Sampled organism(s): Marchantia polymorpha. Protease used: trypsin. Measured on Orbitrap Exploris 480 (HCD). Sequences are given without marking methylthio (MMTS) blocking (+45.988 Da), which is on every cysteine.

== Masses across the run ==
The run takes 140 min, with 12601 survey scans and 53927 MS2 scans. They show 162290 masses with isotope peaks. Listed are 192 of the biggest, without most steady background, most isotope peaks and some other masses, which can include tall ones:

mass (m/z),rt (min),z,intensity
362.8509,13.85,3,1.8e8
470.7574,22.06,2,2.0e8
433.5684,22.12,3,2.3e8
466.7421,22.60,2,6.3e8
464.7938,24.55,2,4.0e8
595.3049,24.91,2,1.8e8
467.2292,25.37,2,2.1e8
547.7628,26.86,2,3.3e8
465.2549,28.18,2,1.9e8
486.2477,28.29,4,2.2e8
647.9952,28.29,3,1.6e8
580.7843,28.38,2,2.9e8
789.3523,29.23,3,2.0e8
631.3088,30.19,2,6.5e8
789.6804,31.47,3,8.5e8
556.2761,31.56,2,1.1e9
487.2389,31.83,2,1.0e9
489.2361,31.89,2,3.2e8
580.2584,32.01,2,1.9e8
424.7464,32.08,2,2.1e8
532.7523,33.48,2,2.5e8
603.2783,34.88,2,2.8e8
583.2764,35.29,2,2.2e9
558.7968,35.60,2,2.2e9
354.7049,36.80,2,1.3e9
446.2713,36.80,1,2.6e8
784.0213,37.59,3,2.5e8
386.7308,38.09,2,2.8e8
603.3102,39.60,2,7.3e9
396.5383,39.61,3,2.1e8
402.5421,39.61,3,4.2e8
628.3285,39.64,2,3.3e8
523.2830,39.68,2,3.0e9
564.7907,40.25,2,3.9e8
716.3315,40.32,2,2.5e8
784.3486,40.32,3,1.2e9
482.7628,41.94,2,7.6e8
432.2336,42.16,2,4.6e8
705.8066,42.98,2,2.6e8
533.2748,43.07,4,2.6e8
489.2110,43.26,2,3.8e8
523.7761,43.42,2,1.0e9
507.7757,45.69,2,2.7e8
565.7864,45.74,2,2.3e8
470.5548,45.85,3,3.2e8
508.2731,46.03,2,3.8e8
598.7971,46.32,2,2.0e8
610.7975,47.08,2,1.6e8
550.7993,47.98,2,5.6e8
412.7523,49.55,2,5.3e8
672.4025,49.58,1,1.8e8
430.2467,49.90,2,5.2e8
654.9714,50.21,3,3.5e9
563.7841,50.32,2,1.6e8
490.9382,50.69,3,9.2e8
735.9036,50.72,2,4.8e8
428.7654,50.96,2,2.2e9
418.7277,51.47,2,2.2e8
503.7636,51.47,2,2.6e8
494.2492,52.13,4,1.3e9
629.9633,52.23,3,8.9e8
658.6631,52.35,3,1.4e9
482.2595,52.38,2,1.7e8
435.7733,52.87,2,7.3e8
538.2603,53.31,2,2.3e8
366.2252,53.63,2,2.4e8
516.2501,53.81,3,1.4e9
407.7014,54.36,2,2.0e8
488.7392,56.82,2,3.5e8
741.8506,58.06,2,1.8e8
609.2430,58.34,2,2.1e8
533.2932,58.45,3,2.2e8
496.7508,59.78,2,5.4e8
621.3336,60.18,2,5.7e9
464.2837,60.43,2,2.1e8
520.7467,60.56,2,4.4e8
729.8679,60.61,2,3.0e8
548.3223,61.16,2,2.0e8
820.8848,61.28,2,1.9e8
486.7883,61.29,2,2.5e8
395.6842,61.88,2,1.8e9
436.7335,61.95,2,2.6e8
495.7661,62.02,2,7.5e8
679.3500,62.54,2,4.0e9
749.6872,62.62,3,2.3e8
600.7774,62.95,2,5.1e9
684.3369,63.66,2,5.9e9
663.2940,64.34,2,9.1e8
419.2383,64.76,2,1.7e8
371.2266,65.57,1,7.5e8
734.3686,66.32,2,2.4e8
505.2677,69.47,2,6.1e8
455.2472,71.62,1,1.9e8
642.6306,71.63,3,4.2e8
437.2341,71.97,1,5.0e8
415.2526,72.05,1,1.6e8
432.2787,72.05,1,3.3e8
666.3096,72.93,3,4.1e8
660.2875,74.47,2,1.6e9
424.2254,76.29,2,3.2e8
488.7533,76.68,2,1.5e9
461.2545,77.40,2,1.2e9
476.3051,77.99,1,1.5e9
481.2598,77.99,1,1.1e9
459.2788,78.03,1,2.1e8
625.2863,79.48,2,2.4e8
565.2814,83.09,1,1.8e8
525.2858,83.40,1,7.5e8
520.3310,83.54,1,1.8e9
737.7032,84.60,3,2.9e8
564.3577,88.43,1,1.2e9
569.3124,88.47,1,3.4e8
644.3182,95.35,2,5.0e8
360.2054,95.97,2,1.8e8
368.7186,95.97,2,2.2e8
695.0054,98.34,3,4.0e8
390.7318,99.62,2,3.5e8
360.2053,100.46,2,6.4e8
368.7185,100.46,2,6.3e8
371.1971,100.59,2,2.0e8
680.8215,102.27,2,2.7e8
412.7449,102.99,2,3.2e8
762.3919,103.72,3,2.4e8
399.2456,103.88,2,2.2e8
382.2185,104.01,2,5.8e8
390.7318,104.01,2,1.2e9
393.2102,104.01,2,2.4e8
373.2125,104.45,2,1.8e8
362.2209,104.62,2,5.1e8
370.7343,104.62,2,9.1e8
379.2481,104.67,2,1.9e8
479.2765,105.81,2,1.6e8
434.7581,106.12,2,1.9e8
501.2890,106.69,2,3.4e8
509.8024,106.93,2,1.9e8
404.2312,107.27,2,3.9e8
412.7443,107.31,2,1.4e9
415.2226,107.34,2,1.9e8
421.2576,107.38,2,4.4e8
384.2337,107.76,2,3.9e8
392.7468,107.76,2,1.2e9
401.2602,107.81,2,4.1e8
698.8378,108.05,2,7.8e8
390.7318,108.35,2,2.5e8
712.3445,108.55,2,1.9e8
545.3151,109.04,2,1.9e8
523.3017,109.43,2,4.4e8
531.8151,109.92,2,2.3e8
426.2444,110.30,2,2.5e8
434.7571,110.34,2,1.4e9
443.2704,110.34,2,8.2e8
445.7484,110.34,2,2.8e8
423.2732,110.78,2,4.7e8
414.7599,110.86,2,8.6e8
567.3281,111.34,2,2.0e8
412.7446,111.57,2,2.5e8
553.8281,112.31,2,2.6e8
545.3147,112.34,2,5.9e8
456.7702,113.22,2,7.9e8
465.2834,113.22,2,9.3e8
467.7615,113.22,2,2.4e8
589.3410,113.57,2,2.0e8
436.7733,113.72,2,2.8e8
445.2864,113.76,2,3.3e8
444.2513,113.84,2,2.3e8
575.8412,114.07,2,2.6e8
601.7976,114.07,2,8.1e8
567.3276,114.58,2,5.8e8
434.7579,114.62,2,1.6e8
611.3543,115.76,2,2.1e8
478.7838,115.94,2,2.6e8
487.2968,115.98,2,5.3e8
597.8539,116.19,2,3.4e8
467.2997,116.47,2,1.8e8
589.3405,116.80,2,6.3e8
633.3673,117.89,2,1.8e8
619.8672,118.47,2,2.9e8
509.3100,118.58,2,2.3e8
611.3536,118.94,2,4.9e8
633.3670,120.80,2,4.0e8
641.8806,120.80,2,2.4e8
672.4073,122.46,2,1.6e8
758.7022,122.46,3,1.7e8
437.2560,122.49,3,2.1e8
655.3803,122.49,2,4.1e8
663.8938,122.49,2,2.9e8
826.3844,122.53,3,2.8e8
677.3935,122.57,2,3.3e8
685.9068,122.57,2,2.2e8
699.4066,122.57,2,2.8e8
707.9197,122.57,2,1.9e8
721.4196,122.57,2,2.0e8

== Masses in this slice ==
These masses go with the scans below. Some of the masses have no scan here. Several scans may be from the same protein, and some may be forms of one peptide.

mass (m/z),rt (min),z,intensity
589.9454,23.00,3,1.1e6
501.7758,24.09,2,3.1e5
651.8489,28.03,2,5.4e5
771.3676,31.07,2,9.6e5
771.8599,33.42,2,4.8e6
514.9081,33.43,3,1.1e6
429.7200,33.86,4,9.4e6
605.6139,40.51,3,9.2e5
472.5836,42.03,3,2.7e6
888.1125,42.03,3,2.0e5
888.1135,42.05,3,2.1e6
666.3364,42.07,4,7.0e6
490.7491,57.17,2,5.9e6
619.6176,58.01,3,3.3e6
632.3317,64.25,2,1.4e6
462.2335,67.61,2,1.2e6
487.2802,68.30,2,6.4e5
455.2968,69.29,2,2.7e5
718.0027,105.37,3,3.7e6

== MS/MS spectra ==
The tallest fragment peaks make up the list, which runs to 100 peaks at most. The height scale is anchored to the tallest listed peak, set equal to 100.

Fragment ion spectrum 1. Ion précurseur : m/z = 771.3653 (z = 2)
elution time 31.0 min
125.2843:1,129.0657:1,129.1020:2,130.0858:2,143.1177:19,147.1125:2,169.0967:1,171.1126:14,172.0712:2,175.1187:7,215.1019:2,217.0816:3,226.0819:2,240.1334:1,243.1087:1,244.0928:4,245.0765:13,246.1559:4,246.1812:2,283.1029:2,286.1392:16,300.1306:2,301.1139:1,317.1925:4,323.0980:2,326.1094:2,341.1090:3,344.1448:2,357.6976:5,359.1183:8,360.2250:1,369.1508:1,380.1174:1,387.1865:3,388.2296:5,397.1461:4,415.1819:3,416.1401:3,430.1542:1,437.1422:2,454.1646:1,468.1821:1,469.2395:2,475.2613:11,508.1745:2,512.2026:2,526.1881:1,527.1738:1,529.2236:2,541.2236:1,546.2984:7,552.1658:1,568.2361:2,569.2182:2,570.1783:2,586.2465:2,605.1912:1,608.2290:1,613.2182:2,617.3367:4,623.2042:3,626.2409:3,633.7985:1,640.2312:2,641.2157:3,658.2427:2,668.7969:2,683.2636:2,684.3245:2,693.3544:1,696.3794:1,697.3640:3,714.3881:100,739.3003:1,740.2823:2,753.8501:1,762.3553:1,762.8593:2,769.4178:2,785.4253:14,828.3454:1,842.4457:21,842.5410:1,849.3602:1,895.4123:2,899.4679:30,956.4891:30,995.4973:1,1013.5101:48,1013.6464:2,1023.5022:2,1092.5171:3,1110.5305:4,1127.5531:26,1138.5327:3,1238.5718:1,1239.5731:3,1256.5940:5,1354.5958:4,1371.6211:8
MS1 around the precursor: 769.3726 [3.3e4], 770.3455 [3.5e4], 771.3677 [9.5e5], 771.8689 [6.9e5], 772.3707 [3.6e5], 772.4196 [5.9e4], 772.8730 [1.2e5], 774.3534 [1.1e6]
What each peak is: y(1) 175.1187, y(2) 246.1559, y(3) 317.1925, y(4) 388.2296, y(5) 475.2613, y(6) 546.2984, y(7) 617.3367, y(8) 714.3881, y(9) 785.4253, y(10) 842.4457, y(11) 899.4679, y(12) 956.4891, y(13) 1013.5101, y(14) 1127.5531, y(15) 1256.5940, y(16) 1371.6211, b(2) 171.1126, b(3) 286.1392, b(4) 415.1819, b(5) 529.2236, b(6) 586.2465, b(10) 828.3454, y(8)-18 696.3794, y(8)-17 697.3640, y(13)-18 995.4973, y(14)-17 1110.5305, y(15)-17 1239.5731, y(16)-17 1354.5958, b(5)-17 512.2026, b(6)-18 568.2361, b(6)-17 569.2182, b(7)-17 626.2409, b(8)-17 683.2636, b(9)-18 739.3003, b(9)-17 740.2823, a(2) 143.1177, a(4) 387.1865, precursor-18^2+ 762.3553, precursor-17^2+ 762.8593, int(GA) 129.0657, int(AP) 169.0967, int(NG) 172.0712, int(VD) 215.1019, int(DE-28) 217.0816, int(EN-18) 226.0819, int(APA) 240.1334, int(GGGA) 243.1087, int(EN) 244.0928, int(DE) 245.0765, int(ENG-18) 283.1029, int(ENG) 301.1139, int(DEN-18) 341.1090, int(VDE) 344.1448, int(DEN) 359.1183, int(DENG) 416.1401, int(PAASAA) 469.2395
Peptide: AVDENGGGGAPAASAAAR (99%)
From: non-specific serine/threonine protein kinase (MARPO_0013s0197, A0A2R6XIQ9)
Likely interfering peptide: SSTGADKSDGFENVK (2+, m/z 771.36): y(1) 147.1125, y(2) 246.1812, y(3) 360.2250, y(6) 693.3544, b(9) 849.3602, y(8) 895.4123, y(9) 1023.5022, y(10) 1138.5327

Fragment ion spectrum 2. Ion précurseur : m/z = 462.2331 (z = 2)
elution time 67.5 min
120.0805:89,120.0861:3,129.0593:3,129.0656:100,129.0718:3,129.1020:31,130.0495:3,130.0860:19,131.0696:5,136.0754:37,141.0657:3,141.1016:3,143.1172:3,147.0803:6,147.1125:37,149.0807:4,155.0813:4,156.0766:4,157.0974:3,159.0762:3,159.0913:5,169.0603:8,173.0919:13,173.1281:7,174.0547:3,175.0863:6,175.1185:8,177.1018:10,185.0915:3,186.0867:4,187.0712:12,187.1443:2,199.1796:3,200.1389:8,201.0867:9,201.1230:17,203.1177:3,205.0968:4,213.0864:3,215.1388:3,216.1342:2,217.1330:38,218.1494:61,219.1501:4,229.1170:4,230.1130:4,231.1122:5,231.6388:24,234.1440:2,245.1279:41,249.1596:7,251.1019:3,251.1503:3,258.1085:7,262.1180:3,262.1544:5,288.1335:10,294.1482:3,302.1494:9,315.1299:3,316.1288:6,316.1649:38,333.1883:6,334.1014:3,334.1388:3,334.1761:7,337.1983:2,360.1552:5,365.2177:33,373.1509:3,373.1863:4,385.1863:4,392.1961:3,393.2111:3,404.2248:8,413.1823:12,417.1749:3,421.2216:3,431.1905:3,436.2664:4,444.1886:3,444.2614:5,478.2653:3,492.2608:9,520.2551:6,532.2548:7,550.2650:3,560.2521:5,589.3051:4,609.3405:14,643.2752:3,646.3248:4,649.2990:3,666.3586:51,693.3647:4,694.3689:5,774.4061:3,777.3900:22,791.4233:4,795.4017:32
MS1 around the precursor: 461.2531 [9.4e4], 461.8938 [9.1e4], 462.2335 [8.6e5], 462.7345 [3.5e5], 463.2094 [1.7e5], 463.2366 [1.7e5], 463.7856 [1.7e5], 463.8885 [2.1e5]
What each peak is: y(1) 147.1125, y(2) 218.1494, y(3) 365.2177, y(4)^2+ 231.6388, y(5) 609.3405, y(6) 666.3586, y(7) 795.4017, b(2) 129.0656, b(3) 258.1085, b(4) 315.1299, y(1)-18 129.1020, y(1)-17 130.0860, y(2)-18 200.1389, y(2)-17 201.1230, y(4)-18 444.2614, y(7)-18 777.3900, b(5)-18 444.1886, a(3) 230.1130, int(EG-28) 159.0762, int(EG-18) 169.0603, int(AE-28) 173.0919, int(GF-28) 177.1018, int(EG) 187.0712, int(AE) 201.0867, int(GF) 205.0968, int(FP-28) 217.1330, int(FP) 245.1279, int(GFP) 302.1494, int(EGF-18) 316.1288, int(PFA) 316.1649, int(EGF) 334.1388, int(FPF) 392.1961, int(EGFP) 431.1905, immonium F 120.0805, y(2) M+1 219.1501
Peptide: GAEGFPFAK (99%)
From: protein-disulfide reductase (Mp_3g20240, A0AAF6B2V3)

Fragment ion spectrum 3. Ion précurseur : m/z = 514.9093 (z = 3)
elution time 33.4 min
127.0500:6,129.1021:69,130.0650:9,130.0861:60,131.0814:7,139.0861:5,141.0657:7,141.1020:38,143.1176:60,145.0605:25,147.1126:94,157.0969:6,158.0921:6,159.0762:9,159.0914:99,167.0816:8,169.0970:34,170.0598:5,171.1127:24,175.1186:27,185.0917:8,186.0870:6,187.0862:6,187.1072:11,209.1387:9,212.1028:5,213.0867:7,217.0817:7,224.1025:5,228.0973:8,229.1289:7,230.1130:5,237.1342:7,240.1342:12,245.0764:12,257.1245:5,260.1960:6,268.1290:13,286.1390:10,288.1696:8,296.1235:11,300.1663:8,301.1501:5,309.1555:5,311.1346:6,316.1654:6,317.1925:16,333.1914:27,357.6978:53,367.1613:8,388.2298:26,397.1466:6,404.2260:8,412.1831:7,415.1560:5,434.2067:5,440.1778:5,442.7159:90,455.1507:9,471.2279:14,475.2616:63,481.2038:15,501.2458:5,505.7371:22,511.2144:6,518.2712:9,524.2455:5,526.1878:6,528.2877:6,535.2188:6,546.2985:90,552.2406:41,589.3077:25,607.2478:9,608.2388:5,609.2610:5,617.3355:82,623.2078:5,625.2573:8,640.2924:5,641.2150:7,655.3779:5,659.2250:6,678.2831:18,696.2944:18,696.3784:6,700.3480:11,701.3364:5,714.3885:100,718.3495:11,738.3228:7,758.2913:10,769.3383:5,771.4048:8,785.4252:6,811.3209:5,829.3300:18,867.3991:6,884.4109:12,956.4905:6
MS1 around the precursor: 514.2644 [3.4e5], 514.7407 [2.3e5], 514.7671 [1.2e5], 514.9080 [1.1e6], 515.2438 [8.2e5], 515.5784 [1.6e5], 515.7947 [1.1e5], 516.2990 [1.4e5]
Against scan 1, the neutral mass is about 0.99 Da heavier. The peaks in common include that scan's y(3), y(4), y(5), y(6), y(7), y(8), y(9) and y(12). Moved by the same mass: that scan's b(10) to 829.3300.
What each peak is: y(1) 175.1186, y(3) 317.1925, y(4) 388.2298, y(5) 475.2616, y(6) 546.2985, y(7) 617.3355, y(8) 714.3885, y(8)^2+ 357.6978, y(9) 785.4252, y(12) 956.4905, b(2) 171.1127, b(3) 286.1390, b(9) 758.2913, b(10) 829.3300, y(1)-17 158.0921, y(2)-17 229.1289, y(3)-17 300.1663, y(6)-18 528.2877, y(8)-18 696.3784, b(3)-18 268.1290, b(10)-18 811.3209, a(2) 143.1176, int(GGA) 186.0870, int(AAS-18) 212.1028, int(AAS) 230.1130, int(APA) 240.1342, int(AASA) 301.1501
Peptide: AVDEN(+0.98)GGGGAPAASAAAR (90%)
From: non-specific serine/threonine protein kinase (MARPO_0013s0197, A0A2R6XIQ9)

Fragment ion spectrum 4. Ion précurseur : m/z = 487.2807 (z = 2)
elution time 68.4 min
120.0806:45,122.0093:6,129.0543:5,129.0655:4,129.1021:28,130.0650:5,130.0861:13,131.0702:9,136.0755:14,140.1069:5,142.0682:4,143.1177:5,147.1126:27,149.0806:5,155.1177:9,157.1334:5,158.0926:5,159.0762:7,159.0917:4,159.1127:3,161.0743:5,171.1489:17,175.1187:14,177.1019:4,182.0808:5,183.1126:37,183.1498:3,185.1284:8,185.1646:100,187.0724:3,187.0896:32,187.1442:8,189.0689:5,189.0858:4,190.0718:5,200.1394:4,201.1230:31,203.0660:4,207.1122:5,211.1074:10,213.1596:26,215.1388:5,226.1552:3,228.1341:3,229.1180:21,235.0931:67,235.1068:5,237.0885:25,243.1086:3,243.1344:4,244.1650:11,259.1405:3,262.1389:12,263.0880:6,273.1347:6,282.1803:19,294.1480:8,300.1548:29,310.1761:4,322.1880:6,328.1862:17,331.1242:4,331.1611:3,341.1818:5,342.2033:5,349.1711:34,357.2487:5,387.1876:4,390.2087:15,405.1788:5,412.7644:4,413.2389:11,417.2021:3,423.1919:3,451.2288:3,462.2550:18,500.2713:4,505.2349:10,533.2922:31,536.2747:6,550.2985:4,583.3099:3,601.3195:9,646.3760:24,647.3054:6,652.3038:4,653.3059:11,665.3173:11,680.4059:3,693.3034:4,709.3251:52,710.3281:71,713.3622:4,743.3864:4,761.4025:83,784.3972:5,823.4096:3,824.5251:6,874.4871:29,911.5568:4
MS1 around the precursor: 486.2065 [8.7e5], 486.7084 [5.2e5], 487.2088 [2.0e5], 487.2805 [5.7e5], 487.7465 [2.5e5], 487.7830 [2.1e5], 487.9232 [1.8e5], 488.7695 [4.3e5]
What each peak is: y(1) 147.1126, y(2) 262.1389, y(3) 349.1711, y(4) 462.2550, y(5) 533.2922, y(6) 646.3760, y(7) 761.4025, y(8) 874.4871, b(2) 213.1596, b(3) 328.1862, y(1)-18 129.1021, y(1)-17 130.0861, y(3)-18 331.1611, y(7)-18 743.3864, b(3)-18 310.1761, a(2) 185.1646, int(DIA) 300.1548, int(LDI) 342.2033, int(ALSD) 387.1876, int(LDIA) 413.2389
Peptide: VLDIALSDK (99%)
From: Tetratricopeptide repeat protein (AXG93_1112s1320, A0A176WB09)
Likely interfering peptide: CLGFDNTR (2+, m/z 486.21): y(1) 175.1187, b(2) 263.0880, y(3) 390.2087, y(4) 505.2349, y(5) 652.3038, y(6) 709.3251

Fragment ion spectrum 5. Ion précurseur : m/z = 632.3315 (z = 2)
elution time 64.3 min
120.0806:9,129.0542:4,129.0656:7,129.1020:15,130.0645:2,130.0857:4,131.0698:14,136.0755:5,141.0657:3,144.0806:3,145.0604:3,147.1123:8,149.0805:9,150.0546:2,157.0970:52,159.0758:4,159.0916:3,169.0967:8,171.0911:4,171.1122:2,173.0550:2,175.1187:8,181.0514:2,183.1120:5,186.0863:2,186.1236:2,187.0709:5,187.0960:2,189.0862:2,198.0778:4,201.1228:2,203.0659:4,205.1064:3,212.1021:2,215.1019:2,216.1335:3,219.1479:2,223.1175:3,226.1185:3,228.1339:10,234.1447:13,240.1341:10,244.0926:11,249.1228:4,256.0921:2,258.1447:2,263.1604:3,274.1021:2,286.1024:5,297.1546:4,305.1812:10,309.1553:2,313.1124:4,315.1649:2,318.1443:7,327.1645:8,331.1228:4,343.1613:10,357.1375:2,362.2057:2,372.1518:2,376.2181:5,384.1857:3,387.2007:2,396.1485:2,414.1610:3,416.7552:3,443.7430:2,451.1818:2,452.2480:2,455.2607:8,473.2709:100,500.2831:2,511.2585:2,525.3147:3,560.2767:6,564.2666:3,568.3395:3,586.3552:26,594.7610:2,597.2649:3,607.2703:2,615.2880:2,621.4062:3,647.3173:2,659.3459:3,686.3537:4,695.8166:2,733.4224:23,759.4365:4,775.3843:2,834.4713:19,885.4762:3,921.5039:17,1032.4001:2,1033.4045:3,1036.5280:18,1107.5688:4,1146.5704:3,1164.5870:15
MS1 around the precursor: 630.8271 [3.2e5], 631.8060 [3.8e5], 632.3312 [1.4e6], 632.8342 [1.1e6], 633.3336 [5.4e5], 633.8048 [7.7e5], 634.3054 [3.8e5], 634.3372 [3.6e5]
What each peak is: y(1) 147.1123, y(2) 234.1447, y(3) 305.1812, y(4) 376.2181, y(5) 473.2709, y(6) 586.3552, y(7) 733.4224, y(8) 834.4713, y(9) 921.5039, y(10) 1036.5280, y(11) 1107.5688, y(12) 1164.5870, b(2) 157.0970, b(3) 228.1339, b(4) 343.1613, y(1)-17 130.0857, y(2)-18 216.1335, y(5)-18 455.2607, y(6)-18 568.3395, y(9)-18^2+ 452.2480, y(12)-18 1146.5704, a(2) 129.1020, a(4) 315.1649, int(GA) 129.0656, int(AS-18) 141.0657, int(AS) 159.0758, int(PA) 169.0967, int(AD) 187.0709, int(ST) 189.0862, int(DS) 203.0659, int(PAA) 240.1341, int(GAD) 244.0926, int(TF) 249.1228, int(ADS-18) 256.0921, int(ADS) 274.1021, int(PAAS) 327.1645, int(GADS) 331.1228, int(TFL) 362.2057, int(DSTF) 451.1818, immonium F 120.0806
Peptide: VGADSTFLPAASK (99%)
From: DAGKc domain-containing protein (Mp_5g14360, A0AAF6BIA7)

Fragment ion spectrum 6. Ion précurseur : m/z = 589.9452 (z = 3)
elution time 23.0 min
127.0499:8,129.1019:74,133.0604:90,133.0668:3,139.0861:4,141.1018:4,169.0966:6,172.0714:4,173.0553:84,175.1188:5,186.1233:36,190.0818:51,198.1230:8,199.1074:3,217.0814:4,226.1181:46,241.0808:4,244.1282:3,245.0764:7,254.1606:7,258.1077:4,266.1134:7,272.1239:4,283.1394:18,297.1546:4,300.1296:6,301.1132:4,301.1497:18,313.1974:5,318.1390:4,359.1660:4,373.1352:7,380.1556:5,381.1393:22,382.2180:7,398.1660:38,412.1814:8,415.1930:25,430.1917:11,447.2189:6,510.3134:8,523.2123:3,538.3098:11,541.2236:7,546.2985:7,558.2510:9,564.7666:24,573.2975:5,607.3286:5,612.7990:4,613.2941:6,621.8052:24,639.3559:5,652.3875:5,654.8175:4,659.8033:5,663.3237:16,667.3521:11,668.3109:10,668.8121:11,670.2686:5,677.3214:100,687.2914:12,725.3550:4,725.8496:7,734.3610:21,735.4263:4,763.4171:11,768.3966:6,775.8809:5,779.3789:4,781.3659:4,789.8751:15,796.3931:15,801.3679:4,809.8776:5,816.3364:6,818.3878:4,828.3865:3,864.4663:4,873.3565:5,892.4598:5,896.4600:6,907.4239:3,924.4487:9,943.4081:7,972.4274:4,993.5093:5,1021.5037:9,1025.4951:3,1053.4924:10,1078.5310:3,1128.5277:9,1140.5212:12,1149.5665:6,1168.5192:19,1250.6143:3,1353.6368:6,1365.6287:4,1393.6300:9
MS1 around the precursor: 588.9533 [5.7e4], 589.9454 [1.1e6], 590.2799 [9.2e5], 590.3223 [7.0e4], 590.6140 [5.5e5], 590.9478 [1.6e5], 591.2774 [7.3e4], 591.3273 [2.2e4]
What each peak is: y(1) 133.0604, y(2) 190.0818, y(3) 318.1390, y(4) 415.1930, b(2) 186.1233, b(3) 301.1497, b(4) 430.1917, b(5) 558.2510, b(6) 687.2914, b(7) 816.3364, b(8) 873.3565, b(9) 972.4274, b(10) 1128.5277, b(10)^2+ 564.7666, b(11)^2+ 613.2941, b(12) 1353.6368, b(12)^2+ 677.3214, b(13)^2+ 725.8496, b(14)^2+ 789.8751, b(15)^2+ 818.3878, y(2)-18 172.0714, y(2)-17 173.0553, y(3)-18 300.1296, y(3)-17 301.1132, y(4)-17 398.1660, y(7)-17 779.3789, b(2)-17 169.0966, b(3)-18 283.1394, b(4)-18 412.1814, b(5)-17 541.2236, b(6)-17 670.2686, b(12)-18^2+ 668.3109, b(12)-17^2+ 668.8121, b(14)-17^2+ 781.3659, b(15)-17^2+ 809.8776, int(PQ-28) 198.1230, int(DE-28) 217.0814, int(PQ) 226.1181, int(KD) 244.1282, int(DE) 245.0764, int(RP) 254.1606, int(EQ) 258.1077, int(GVR) 313.1974, int(DEQ) 373.1352, int(RPQ) 382.2180
Peptide: GKDEQEEGVRPQPQGN (99%)
From: non-specific serine/threonine protein kinase (MARPO_0013s0197, A0A2R6XIQ9)

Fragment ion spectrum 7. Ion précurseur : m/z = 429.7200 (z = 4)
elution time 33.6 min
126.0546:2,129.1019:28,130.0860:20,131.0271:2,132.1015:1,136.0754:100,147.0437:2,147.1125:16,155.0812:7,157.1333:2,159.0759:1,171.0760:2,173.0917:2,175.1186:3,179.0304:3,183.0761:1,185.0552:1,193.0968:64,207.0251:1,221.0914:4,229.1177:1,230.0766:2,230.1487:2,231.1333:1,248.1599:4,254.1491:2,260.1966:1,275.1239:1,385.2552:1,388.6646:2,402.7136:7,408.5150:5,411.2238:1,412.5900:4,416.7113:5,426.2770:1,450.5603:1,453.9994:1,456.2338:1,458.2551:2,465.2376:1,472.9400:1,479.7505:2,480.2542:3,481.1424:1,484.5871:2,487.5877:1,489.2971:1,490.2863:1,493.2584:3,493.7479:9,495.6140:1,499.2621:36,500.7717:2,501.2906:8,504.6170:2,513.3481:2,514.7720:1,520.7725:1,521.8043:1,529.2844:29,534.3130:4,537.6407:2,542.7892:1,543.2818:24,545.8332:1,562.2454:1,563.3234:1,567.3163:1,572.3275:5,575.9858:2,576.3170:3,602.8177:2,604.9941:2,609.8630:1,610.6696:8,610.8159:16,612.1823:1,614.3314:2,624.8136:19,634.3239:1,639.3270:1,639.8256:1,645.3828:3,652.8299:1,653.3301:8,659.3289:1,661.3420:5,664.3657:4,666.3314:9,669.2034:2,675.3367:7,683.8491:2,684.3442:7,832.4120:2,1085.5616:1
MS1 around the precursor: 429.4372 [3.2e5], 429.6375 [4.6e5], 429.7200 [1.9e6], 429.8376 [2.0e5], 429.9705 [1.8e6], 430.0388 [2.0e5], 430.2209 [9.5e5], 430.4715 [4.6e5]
What each peak is: no ion series assigned
Peptide: not identified

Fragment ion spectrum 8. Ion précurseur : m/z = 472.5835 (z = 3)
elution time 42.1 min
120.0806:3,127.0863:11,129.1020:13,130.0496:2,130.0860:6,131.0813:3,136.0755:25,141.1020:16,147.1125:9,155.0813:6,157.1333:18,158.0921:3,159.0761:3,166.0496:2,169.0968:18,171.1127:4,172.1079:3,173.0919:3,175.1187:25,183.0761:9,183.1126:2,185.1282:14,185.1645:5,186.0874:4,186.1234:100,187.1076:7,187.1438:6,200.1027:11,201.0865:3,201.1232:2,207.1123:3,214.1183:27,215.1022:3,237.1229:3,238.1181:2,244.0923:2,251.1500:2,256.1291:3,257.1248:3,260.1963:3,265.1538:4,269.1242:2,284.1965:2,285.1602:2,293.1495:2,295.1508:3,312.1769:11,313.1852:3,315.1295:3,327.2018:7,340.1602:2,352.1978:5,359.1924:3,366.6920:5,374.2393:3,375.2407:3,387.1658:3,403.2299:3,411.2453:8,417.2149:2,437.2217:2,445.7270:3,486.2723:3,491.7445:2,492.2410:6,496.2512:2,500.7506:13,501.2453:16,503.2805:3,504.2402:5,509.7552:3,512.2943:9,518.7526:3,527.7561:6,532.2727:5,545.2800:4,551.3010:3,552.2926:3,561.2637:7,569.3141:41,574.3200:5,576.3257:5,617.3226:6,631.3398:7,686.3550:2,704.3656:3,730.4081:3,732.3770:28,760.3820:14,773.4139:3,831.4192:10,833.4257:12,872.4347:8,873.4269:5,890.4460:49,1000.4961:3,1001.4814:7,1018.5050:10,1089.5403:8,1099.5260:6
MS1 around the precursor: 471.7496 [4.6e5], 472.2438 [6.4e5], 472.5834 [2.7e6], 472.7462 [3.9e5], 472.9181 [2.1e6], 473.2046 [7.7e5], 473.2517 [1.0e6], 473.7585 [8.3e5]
What each peak is: y(1) 175.1187, y(2) 312.1769, y(3) 411.2453, y(4) 512.2943, y(5) 569.3141, y(5)^2+ 285.1602, y(6) 732.3770, y(6)^2+ 366.6920, y(7) 833.4257, y(7)^2+ 417.2149, y(8) 890.4460, y(8)^2+ 445.7270, y(9) 1018.5050, y(9)^2+ 509.7552, y(10) 1089.5403, y(10)^2+ 545.2800, b(2) 214.1183, b(3) 327.2018, y(1)-17 158.0921, y(2)-17 295.1508, y(5)-18 551.3010, y(5)-17 552.2926, y(8)-18 872.4347, y(8)-17 873.4269, y(9)-18 1000.4961, y(9)-17 1001.4814, y(9)-18^2+ 500.7506, y(9)-17^2+ 501.2453, a(2) 186.1234, int(GT-28) 131.0813, int(IA-28) 157.1333, int(GT) 159.0761, int(AQ-28) 172.1079, int(TV-18) 183.1126, int(IA) 185.1282, int(QG) 186.0874, int(AQ) 200.1027, int(TV) 201.1232, int(AQG) 257.1248, int(VIA) 284.1965, int(IAQ) 313.1852, immonium Y 136.0755
Peptide: NVIAQGTYGTVHR (99%)
From: non-specific serine/threonine protein kinase (MARPO_0013s0197, A0A2R6XIQ9)
Likely interfering peptide: TLHGLDKPGTSAEAENLK (4+, m/z 471.00): y(1) 147.1125, y(2) 260.1963, b(3) 352.1978, y(3) 374.2393, y(4) 503.2805, y(5) 574.3200

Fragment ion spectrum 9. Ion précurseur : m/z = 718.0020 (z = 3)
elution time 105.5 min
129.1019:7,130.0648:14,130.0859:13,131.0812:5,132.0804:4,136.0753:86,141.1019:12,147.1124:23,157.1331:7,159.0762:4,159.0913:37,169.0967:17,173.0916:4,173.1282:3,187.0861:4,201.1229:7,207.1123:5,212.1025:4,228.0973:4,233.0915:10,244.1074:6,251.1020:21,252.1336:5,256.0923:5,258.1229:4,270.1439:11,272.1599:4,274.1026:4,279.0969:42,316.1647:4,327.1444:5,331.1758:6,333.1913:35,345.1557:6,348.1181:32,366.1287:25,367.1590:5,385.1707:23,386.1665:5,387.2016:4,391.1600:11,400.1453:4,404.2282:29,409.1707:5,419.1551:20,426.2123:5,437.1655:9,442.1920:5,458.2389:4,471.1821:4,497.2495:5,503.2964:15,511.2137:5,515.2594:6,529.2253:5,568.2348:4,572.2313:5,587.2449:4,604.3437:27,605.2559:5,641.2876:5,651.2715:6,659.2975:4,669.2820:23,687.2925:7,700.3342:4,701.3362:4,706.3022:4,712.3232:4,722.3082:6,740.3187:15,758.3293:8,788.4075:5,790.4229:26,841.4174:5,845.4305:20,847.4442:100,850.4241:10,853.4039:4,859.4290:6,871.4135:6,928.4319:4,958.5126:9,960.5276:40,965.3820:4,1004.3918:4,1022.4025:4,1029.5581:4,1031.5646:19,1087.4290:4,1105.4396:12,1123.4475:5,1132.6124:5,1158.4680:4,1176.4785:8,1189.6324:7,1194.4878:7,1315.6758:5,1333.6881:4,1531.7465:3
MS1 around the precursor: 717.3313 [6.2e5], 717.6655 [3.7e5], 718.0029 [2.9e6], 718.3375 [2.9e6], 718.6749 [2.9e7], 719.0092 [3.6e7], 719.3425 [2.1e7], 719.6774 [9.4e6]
What each peak is: no ion series assigned
Peptide: none found
A peptide near this m/z would explain some peaks: YDSAPATDGSGTALGWTVAWK (3+, m/z 718.67): y(1) 147.1124, b(2) 279.0969, y(2) 333.1913, b(3) 366.1287, y(3) 404.2282, b(4) 437.1655, y(4) 503.2964, y(5) 604.3437, b(6) 605.2559, b(7) 706.3022, y(6) 790.4229, y(7) 847.4442, y(8) 960.5276, b(10) 965.3820, b(11) 1022.4025, y(9) 1031.5646, b(12) 1123.4475, y(10) 1132.6124, y(11) 1189.6324, b(13) 1194.4878, y(13) 1333.6881

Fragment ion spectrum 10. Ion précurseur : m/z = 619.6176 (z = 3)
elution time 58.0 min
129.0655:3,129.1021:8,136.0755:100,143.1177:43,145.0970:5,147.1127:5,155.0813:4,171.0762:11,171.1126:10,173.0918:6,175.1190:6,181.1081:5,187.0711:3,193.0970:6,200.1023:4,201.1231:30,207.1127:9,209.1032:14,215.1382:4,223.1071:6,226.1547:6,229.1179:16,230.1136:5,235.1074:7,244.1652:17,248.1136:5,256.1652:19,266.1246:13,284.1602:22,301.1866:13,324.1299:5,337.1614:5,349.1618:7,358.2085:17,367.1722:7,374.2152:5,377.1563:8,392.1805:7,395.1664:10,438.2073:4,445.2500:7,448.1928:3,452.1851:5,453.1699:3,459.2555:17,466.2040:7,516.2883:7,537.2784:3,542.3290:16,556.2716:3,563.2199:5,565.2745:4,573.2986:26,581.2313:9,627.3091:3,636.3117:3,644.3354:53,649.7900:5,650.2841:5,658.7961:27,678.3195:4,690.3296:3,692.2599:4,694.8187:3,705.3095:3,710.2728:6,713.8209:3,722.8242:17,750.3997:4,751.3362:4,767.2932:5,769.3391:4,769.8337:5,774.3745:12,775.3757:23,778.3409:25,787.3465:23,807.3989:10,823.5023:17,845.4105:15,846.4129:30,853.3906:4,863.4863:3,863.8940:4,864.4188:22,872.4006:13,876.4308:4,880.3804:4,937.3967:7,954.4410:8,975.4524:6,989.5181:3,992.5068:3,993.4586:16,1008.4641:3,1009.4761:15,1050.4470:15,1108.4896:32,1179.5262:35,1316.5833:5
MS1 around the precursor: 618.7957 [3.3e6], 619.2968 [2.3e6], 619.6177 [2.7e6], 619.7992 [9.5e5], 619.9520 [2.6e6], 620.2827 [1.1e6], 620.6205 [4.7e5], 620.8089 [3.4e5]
What each peak is: y(1) 147.1127, y(2) 244.1652, y(3) 301.1866, y(4) 358.2085, y(5) 459.2555, y(6) 573.2986, y(7) 644.3354, y(8) 807.3989, y(9) 864.4188, y(10) 993.4586, y(11) 1108.4896, y(12) 1179.5262, y(13) 1316.5833, y(13)^2+ 658.7961, y(15)^2+ 722.8242, y(16)^2+ 787.3465, y(18)^2+ 872.4006, b(2) 171.0762, b(3) 284.1602, b(7) 678.3195, b(11) 1050.4470, y(1)-18 129.1021, y(2)-18 226.1547, y(6)-17 556.2716, y(7)-17 627.3091, y(9)-18 846.4129, y(10)-18 975.4524, y(13)-18^2+ 649.7900, y(13)-17^2+ 650.2841, y(15)-18^2+ 713.8209, y(16)-18^2+ 778.3409, y(18)-17^2+ 863.8940, b(16)-18^2+ 769.8337, a(3) 256.1652, int(GA) 129.0655, int(GL-28) 143.1177, int(GP) 155.0813, int(GL) 171.1126, int(AH-28) 181.1081, int(EG) 187.0711, int(YA-28) 207.1127, int(AH) 209.1032, int(YA) 235.1074, int(GAH) 266.1246, int(HAD) 324.1299, int(GAHA) 337.1614, int(EGAH) 395.1664, int(HADE) 453.1699, immonium Y 136.0755
Peptide: (+42.01)-AGLEGAHADEGYANTGGPK (99%)
From: Caprin-1 dimerization domain-containing protein (AXG93_3472s1110, A0A176WQA0)
Likely interfering peptide: DLYAEEAAAQR (2+, m/z 618.80): y(1) 175.1190, b(2) 229.1179, y(3) 374.2152, b(3) 392.1805, y(4) 445.2500, y(5) 516.2883, y(7) 774.3745, y(8) 845.4105

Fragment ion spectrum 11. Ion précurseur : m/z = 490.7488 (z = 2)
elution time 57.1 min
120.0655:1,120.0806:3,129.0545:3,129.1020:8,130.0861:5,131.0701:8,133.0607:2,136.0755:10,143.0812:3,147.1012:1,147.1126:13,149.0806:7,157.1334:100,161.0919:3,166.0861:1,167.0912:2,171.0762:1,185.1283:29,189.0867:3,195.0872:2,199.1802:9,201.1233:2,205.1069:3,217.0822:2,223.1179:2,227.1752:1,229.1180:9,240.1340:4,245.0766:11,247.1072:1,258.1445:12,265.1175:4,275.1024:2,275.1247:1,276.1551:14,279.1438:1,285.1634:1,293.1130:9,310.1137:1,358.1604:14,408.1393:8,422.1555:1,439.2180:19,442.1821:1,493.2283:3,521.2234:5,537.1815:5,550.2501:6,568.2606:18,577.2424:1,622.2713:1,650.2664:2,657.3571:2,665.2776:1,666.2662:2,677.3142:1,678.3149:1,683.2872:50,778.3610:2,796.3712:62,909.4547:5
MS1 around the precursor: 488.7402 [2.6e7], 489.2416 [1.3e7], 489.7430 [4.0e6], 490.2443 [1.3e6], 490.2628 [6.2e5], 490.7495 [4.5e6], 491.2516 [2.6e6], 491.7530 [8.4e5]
What each peak is: y(1) 147.1126, y(2) 276.1551, y(3) 439.2180, y(4) 568.2606, y(5) 683.2872, y(6) 796.3712, y(7) 909.4547, b(2) 185.1283, y(1)-18 129.1020, y(1)-17 130.0861, y(2)-18 258.1445, y(4)-18 550.2501, y(5)-18 665.2776, y(5)-17 666.2662, y(6)-18 778.3610, a(2) 157.1334, int(LI-28) 199.1802, int(ID-28) 201.1233, int(DE-28) 217.0822, int(LI) 227.1752, int(ID) 229.1180, int(DE) 245.0766, int(EY-28) 265.1175, int(EY-18) 275.1024, int(EY) 293.1130, int(IDE) 358.1604, int(DEY) 408.1393, int(EYE) 422.1555, int(IDEY) 521.2234, int(DEYE) 537.1815, immonium Y 136.0755
Peptide: ALIDEYEK (99%)
From: Caprin-1 dimerization domain-containing protein (AXG93_3472s1110, A0A176WQA0)

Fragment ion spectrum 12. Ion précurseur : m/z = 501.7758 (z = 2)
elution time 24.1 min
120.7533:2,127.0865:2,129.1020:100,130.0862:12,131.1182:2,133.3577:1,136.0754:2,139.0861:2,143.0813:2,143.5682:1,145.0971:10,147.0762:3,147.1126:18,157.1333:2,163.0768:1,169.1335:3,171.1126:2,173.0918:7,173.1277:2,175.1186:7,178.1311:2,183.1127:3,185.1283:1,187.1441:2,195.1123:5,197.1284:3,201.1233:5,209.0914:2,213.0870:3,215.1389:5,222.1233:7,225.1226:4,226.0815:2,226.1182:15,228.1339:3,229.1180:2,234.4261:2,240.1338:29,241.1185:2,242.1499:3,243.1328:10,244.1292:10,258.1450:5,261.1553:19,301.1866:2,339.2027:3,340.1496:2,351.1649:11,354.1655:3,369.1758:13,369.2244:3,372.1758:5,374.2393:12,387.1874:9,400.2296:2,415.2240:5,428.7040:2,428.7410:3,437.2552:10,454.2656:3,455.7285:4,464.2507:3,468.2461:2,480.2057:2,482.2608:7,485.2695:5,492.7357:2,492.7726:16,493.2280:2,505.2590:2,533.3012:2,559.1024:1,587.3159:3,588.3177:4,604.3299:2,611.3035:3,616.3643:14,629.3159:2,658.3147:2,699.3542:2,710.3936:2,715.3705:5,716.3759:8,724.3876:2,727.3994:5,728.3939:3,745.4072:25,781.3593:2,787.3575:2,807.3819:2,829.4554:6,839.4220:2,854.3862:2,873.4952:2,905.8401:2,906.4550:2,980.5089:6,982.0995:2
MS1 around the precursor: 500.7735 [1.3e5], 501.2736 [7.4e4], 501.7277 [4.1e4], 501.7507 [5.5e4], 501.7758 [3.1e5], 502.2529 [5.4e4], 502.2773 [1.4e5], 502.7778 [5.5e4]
What each peak is: y(1) 147.1126, y(2) 261.1553, y(3) 374.2393, y(5) 616.3643, y(6) 745.4072, y(7) 873.4952, y(7)^2+ 437.2552, b(2) 258.1450, b(3) 387.1874, b(5) 629.3159, y(1)-18 129.1020, y(1)-17 130.0862, y(2)-17 244.1292, y(4)-18 485.2695, y(6)-18 727.3994, y(7)-17^2+ 428.7410, b(2)-18 240.1338, b(2)-17 241.1185, b(3)-18 369.1758, b(4)-18 482.2608, b(5)-18 611.3035, b(6)-18 724.3876, precursor-18^2+ 492.7726, int(EIE-18) 354.1655, int(EIE) 372.1758
Peptide: EKEIELNK (99%)
From: protein-disulfide reductase (Mp_3g20240, A0AAF6B2V3)

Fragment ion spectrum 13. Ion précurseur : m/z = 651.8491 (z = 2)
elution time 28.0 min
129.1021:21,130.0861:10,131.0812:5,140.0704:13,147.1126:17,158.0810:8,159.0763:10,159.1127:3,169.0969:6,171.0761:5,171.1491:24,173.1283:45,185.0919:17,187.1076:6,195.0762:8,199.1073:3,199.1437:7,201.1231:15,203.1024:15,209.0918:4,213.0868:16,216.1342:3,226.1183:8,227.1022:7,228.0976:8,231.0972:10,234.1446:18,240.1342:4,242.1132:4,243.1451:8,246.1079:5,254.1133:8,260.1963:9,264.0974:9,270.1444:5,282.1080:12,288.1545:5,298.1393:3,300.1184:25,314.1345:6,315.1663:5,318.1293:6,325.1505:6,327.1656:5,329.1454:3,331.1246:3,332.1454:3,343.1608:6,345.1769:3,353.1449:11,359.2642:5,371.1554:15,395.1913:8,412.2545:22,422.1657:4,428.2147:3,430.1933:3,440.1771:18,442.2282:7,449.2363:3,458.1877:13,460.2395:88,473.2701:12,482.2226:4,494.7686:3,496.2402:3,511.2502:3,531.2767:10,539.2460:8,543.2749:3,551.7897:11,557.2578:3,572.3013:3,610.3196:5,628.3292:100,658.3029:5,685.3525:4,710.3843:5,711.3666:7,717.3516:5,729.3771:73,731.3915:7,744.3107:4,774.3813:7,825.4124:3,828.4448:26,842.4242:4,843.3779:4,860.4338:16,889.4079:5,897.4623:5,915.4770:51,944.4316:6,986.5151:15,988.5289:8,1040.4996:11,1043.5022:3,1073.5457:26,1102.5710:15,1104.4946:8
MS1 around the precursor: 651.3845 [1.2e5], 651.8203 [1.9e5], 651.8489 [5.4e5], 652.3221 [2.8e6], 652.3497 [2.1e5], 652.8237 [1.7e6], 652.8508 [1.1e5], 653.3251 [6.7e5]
What each peak is: y(1) 147.1126, y(2) 260.1963, y(3) 359.2642, y(6) 731.3915, y(7) 860.4338, y(8) 988.5289, y(8)^2+ 494.7686, y(9) 1102.5710, y(9)^2+ 551.7897, b(2) 201.1231, b(3) 315.1663, b(5) 572.3013, b(8) 944.4316, b(9) 1043.5022, y(1)-18 129.1021, y(1)-17 130.0861, y(7)-18 842.4242, y(9)-17^2+ 543.2749, b(3)-17 298.1393, a(2) 173.1283
Peptide: TVNKEQEDVLK (99%)
From: Caprin-1 dimerization domain-containing protein (AXG93_3472s1110, A0A176WQA0)
Likely interfering peptide: ETSASVTPAPESK (2+, m/z 652.32): b(2) 231.0972, y(2) 234.1446, b(3) 318.1293, y(4) 460.2395, y(5) 531.2767, y(6) 628.3292, y(7) 729.3771, y(8) 828.4448, y(9) 915.4770, y(10) 986.5151, y(11) 1073.5457

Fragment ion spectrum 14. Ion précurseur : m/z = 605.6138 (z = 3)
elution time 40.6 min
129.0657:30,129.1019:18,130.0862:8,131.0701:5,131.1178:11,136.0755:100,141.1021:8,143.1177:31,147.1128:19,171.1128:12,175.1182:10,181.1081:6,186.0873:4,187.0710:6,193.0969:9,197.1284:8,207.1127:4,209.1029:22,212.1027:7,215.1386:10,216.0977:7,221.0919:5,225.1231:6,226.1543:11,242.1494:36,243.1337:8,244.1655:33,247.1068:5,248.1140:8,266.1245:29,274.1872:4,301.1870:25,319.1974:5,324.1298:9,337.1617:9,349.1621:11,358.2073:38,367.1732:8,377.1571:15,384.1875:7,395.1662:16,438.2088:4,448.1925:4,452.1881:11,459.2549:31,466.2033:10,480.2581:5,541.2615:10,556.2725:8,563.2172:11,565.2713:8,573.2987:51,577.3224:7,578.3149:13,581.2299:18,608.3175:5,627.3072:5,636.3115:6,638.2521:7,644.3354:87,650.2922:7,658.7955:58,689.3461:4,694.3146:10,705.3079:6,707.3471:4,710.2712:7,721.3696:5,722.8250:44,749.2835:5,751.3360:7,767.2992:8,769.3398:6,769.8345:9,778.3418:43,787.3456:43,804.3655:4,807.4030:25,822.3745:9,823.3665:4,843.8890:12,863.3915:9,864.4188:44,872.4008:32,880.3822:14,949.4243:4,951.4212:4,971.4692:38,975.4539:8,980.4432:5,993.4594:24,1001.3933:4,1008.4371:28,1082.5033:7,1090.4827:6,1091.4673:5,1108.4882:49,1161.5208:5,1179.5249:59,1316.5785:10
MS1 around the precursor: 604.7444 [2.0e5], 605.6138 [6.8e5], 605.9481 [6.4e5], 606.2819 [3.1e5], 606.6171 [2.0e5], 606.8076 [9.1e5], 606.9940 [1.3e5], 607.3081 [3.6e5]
Relative to scan 10, the neutral mass is about 42.01 Da lighter. The peaks in common include scan 10's y(10), y(11), y(12), y(13), y(13)^2+, y(15)^2+, y(16)^2+ and y(18)^2+. Moved by the same mass: scan 10's b(2) to 129.0657, b(3) to 242.1494, b(7) to 636.3115, b(11) to 1008.4371.
What each peak is: y(1) 147.1128, y(2) 244.1655, y(3) 301.1870, y(4) 358.2073, y(5) 459.2549, y(6) 573.2987, y(7) 644.3354, y(8) 807.4030, y(9) 864.4188, y(10) 993.4594, y(11) 1108.4882, y(12) 1179.5249, y(13) 1316.5785, y(13)^2+ 658.7955, y(14)^2+ 694.3146, y(15)^2+ 722.8250, y(16)^2+ 787.3456, y(17)^2+ 843.8890, y(18)^2+ 872.4008, b(2) 129.0657, b(3) 242.1494, b(7) 636.3115, b(8) 707.3471, b(9) 822.3745, b(10) 951.4212, b(11) 1008.4371, y(1)-18 129.1019, y(1)-17 130.0862, y(2)-18 226.1543, y(6)-17 556.2725, y(7)-17 627.3072, y(10)-18 975.4539, y(11)-18 1090.4827, y(11)-17 1091.4673, y(12)-18 1161.5208, y(16)-18^2+ 778.3418, y(18)-18^2+ 863.3915, b(9)-18 804.3655, a(7) 608.3175, a(11) 980.4432, int(GL-28) 143.1177, int(GL) 171.1128, int(AH-28) 181.1081, int(AN) 186.0873, int(EG) 187.0710, int(GY-28) 193.0969, int(AH) 209.1029, int(GGP) 212.1027, int(LE-28) 215.1386, int(NT) 216.0977, int(GY) 221.0919, int(LE-18) 225.1231, int(LE) 243.1337, int(GAH) 266.1245, int(HAD) 324.1298, int(GAHA) 337.1617, int(EGAH) 395.1662, immonium Y 136.0755
Peptide: AGLEGAHADEGYANTGGPK (99%)
From: Caprin-1 dimerization domain-containing protein (AXG93_3472s1110, A0A176WQA0)

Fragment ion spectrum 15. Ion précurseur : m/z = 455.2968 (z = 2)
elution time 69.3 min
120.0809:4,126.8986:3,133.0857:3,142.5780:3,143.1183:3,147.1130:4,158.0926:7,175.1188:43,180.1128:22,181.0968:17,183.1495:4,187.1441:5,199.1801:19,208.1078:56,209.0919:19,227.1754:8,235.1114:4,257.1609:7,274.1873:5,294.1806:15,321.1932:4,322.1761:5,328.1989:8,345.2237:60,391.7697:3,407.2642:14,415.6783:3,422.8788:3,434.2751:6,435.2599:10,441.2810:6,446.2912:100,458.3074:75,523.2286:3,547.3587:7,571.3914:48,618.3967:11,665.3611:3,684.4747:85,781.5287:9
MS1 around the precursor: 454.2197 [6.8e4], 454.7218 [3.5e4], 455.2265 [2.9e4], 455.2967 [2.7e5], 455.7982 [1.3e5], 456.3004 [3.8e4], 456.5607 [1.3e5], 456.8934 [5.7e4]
What each peak is: y(1) 175.1188, y(2) 274.1873, y(3) 345.2237, y(4) 458.3074, y(5) 571.3914, y(6) 684.4747, y(7) 781.5287, y(1)-17 158.0926, y(2)-17 257.1609, y(3)-17 328.1989, y(4)-17 441.2810, b(2)-18 208.1078, b(2)-17 209.0919, b(3)-18 321.1932, b(3)-17 322.1761, b(4)-18 434.2751, b(4)-17 435.2599, b(5)-18 547.3587, b(6)-18 618.3967, precursor-18^2+ 446.2912, int(LL-28) 199.1801, int(LL) 227.1754
Peptide: QPLLIAVR (99%)
From: Caprin-1 dimerization domain-containing protein (AXG93_3472s1110, A0A176WQA0)

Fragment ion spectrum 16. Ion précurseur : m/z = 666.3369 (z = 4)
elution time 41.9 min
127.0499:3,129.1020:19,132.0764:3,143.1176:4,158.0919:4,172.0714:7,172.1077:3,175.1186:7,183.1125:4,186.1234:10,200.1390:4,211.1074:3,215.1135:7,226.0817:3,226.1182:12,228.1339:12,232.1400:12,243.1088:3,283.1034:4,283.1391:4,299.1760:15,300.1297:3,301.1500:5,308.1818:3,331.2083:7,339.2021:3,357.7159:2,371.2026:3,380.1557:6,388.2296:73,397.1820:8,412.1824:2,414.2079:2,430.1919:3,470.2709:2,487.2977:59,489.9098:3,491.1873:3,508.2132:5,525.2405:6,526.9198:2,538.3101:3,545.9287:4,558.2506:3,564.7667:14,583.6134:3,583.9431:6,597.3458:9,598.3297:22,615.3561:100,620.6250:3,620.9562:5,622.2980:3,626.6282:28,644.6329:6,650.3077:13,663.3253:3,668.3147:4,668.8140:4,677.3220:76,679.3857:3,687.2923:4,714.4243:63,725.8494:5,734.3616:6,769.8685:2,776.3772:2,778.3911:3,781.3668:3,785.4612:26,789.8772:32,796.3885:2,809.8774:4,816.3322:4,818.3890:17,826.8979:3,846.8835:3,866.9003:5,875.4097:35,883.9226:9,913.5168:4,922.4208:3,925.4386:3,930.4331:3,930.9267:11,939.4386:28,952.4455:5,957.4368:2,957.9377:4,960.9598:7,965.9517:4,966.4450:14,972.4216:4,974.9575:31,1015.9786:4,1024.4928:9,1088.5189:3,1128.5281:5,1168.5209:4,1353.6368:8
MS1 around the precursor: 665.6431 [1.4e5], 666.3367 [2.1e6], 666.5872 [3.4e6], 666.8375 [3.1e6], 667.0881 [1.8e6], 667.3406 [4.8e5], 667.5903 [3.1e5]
Relative to scan 6, the neutral mass is about 894.50 Da heavier. Shared peaks include scan 6's b(9), b(10), b(10)^2+, b(12), b(12)^2+, b(13)^2+, b(14)^2+ and b(15)^2+.
What each peak is: y(1) 175.1186, y(2) 232.1400, y(3) 331.2083, y(4) 388.2296, y(5) 487.2977, y(6) 615.3561, y(6)^2+ 308.1818, y(7) 714.4243, y(7)^2+ 357.7159, y(8) 785.4612, y(9) 913.5168, b(2) 186.1234, b(3) 301.1500, b(4) 430.1919, b(5) 558.2506, b(6) 687.2923, b(7) 816.3322, b(9) 972.4216, b(10) 1128.5281, b(10)^2+ 564.7667, b(12) 1353.6368, b(12)^2+ 677.3220, b(13)^2+ 725.8494, b(14)^2+ 789.8772, b(14)^3+ 526.9198, b(15)^2+ 818.3890, b(15)^3+ 545.9287, b(16)^2+ 875.4097, b(16)^3+ 583.9431, b(17)^2+ 939.4386, b(17)^3+ 626.6282, b(18)^2+ 974.9575, b(18)^3+ 650.3077, b(19)^2+ 1024.4928, b(20)^2+ 1088.5189, y(1)-17 158.0919, y(2)-17 215.1135, y(4)-17 371.2026, y(5)-17 470.2709, y(6)-17 598.3297, b(3)-18 283.1391, b(4)-18 412.1824, b(12)-18^2+ 668.3147, b(12)-17^2+ 668.8140, b(14)-17^2+ 781.3668, b(15)-17^2+ 809.8774, b(16)-17^2+ 866.9003, b(17)-18^2+ 930.4331, b(17)-17^2+ 930.9267, b(18)-18^2+ 965.9517, b(18)-17^2+ 966.4450, b(19)-17^2+ 1015.9786, int(GN) 172.0714, int(VQ-28) 200.1390, int(PQ) 226.1182, int(VQ) 228.1339, int(NQ) 243.1088, int(QGN) 300.1297, int(PQGN) 397.1820, int(PQGNQ) 525.2405
Peptide: GKDEQEEGVRPQPQGNQAVQVGVGR (99%)
From: non-specific serine/threonine protein kinase (MARPO_0013s0197, A0A2R6XIQ9)

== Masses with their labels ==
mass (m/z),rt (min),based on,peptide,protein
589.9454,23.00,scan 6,GKDEQEEGVRPQPQGN,non-specific serine/threonine protein kinase (A0A2R6XIQ9)
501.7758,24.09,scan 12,EKEIELNK,protein-disulfide reductase (A0AAF6B2V3)
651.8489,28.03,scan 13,TVNKEQEDVLK,Caprin-1 dimerization domain-containing protein (A0A176WQA0)
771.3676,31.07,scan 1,AVDENGGGGAPAASAAAR,non-specific serine/threonine protein kinase (A0A2R6XIQ9)
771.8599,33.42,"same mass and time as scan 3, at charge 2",AVDEN(+0.98)GGGGAPAASAAAR,non-specific serine/threonine protein kinase (A0A2R6XIQ9)
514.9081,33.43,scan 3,AVDEN(+0.98)GGGGAPAASAAAR,non-specific serine/threonine protein kinase (A0A2R6XIQ9)
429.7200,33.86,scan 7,not assigned,-
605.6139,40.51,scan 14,AGLEGAHADEGYANTGGPK,Caprin-1 dimerization domain-containing protein (A0A176WQA0)
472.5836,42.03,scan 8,NVIAQGTYGTVHR,non-specific serine/threonine protein kinase (A0A2R6XIQ9)
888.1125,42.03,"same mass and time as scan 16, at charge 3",GKDEQEEGVRPQPQGNQAVQVGVGR,non-specific serine/threonine protein kinase (A0A2R6XIQ9)
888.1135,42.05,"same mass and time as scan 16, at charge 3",GKDEQEEGVRPQPQGNQAVQVGVGR,non-specific serine/threonine protein kinase (A0A2R6XIQ9)
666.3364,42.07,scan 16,GKDEQEEGVRPQPQGNQAVQVGVGR,non-specific serine/threonine protein kinase (A0A2R6XIQ9)
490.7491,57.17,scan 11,ALIDEYEK,Caprin-1 dimerization domain-containing protein (A0A176WQA0)
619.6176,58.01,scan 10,(+42.01)-AGLEGAHADEGYANTGGPK,Caprin-1 dimerization domain-containing protein (A0A176WQA0)
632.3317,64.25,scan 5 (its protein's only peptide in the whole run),VGADSTFLPAASK,DAGKc domain-containing protein (A0AAF6BIA7) (rests on one peptide)
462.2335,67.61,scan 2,GAEGFPFAK,protein-disulfide reductase (A0AAF6B2V3)
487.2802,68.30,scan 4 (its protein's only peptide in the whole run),VLDIALSDK,Tetratricopeptide repeat protein (A0A176WB09) (rests on one peptide)
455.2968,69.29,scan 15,QPLLIAVR,Caprin-1 dimerization domain-containing protein (A0A176WQA0)
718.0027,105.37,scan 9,not assigned,-

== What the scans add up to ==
- Scans 1, 3, 6, 8 and 16: 4 peptides of non-specific serine/threonine protein kinase (MARPO_0013s0197, A0A2R6XIQ9). These scans cover residues 13-37, 51-68 and 149-161 of its 453 residues.
- Scans 2 and 12: 2 peptides of protein-disulfide reductase (Mp_3g20240, A0AAF6B2V3). These scans cover residues 502-518 of its 632 residues.
- Scans 10, 11, 13, 14 and 15: 4 peptides of Caprin-1 dimerization domain-containing protein (AXG93_3472s1110, A0A176WQA0). These scans cover residues 2-20, 54-64, 71-78 and 81-88 of its 579 residues.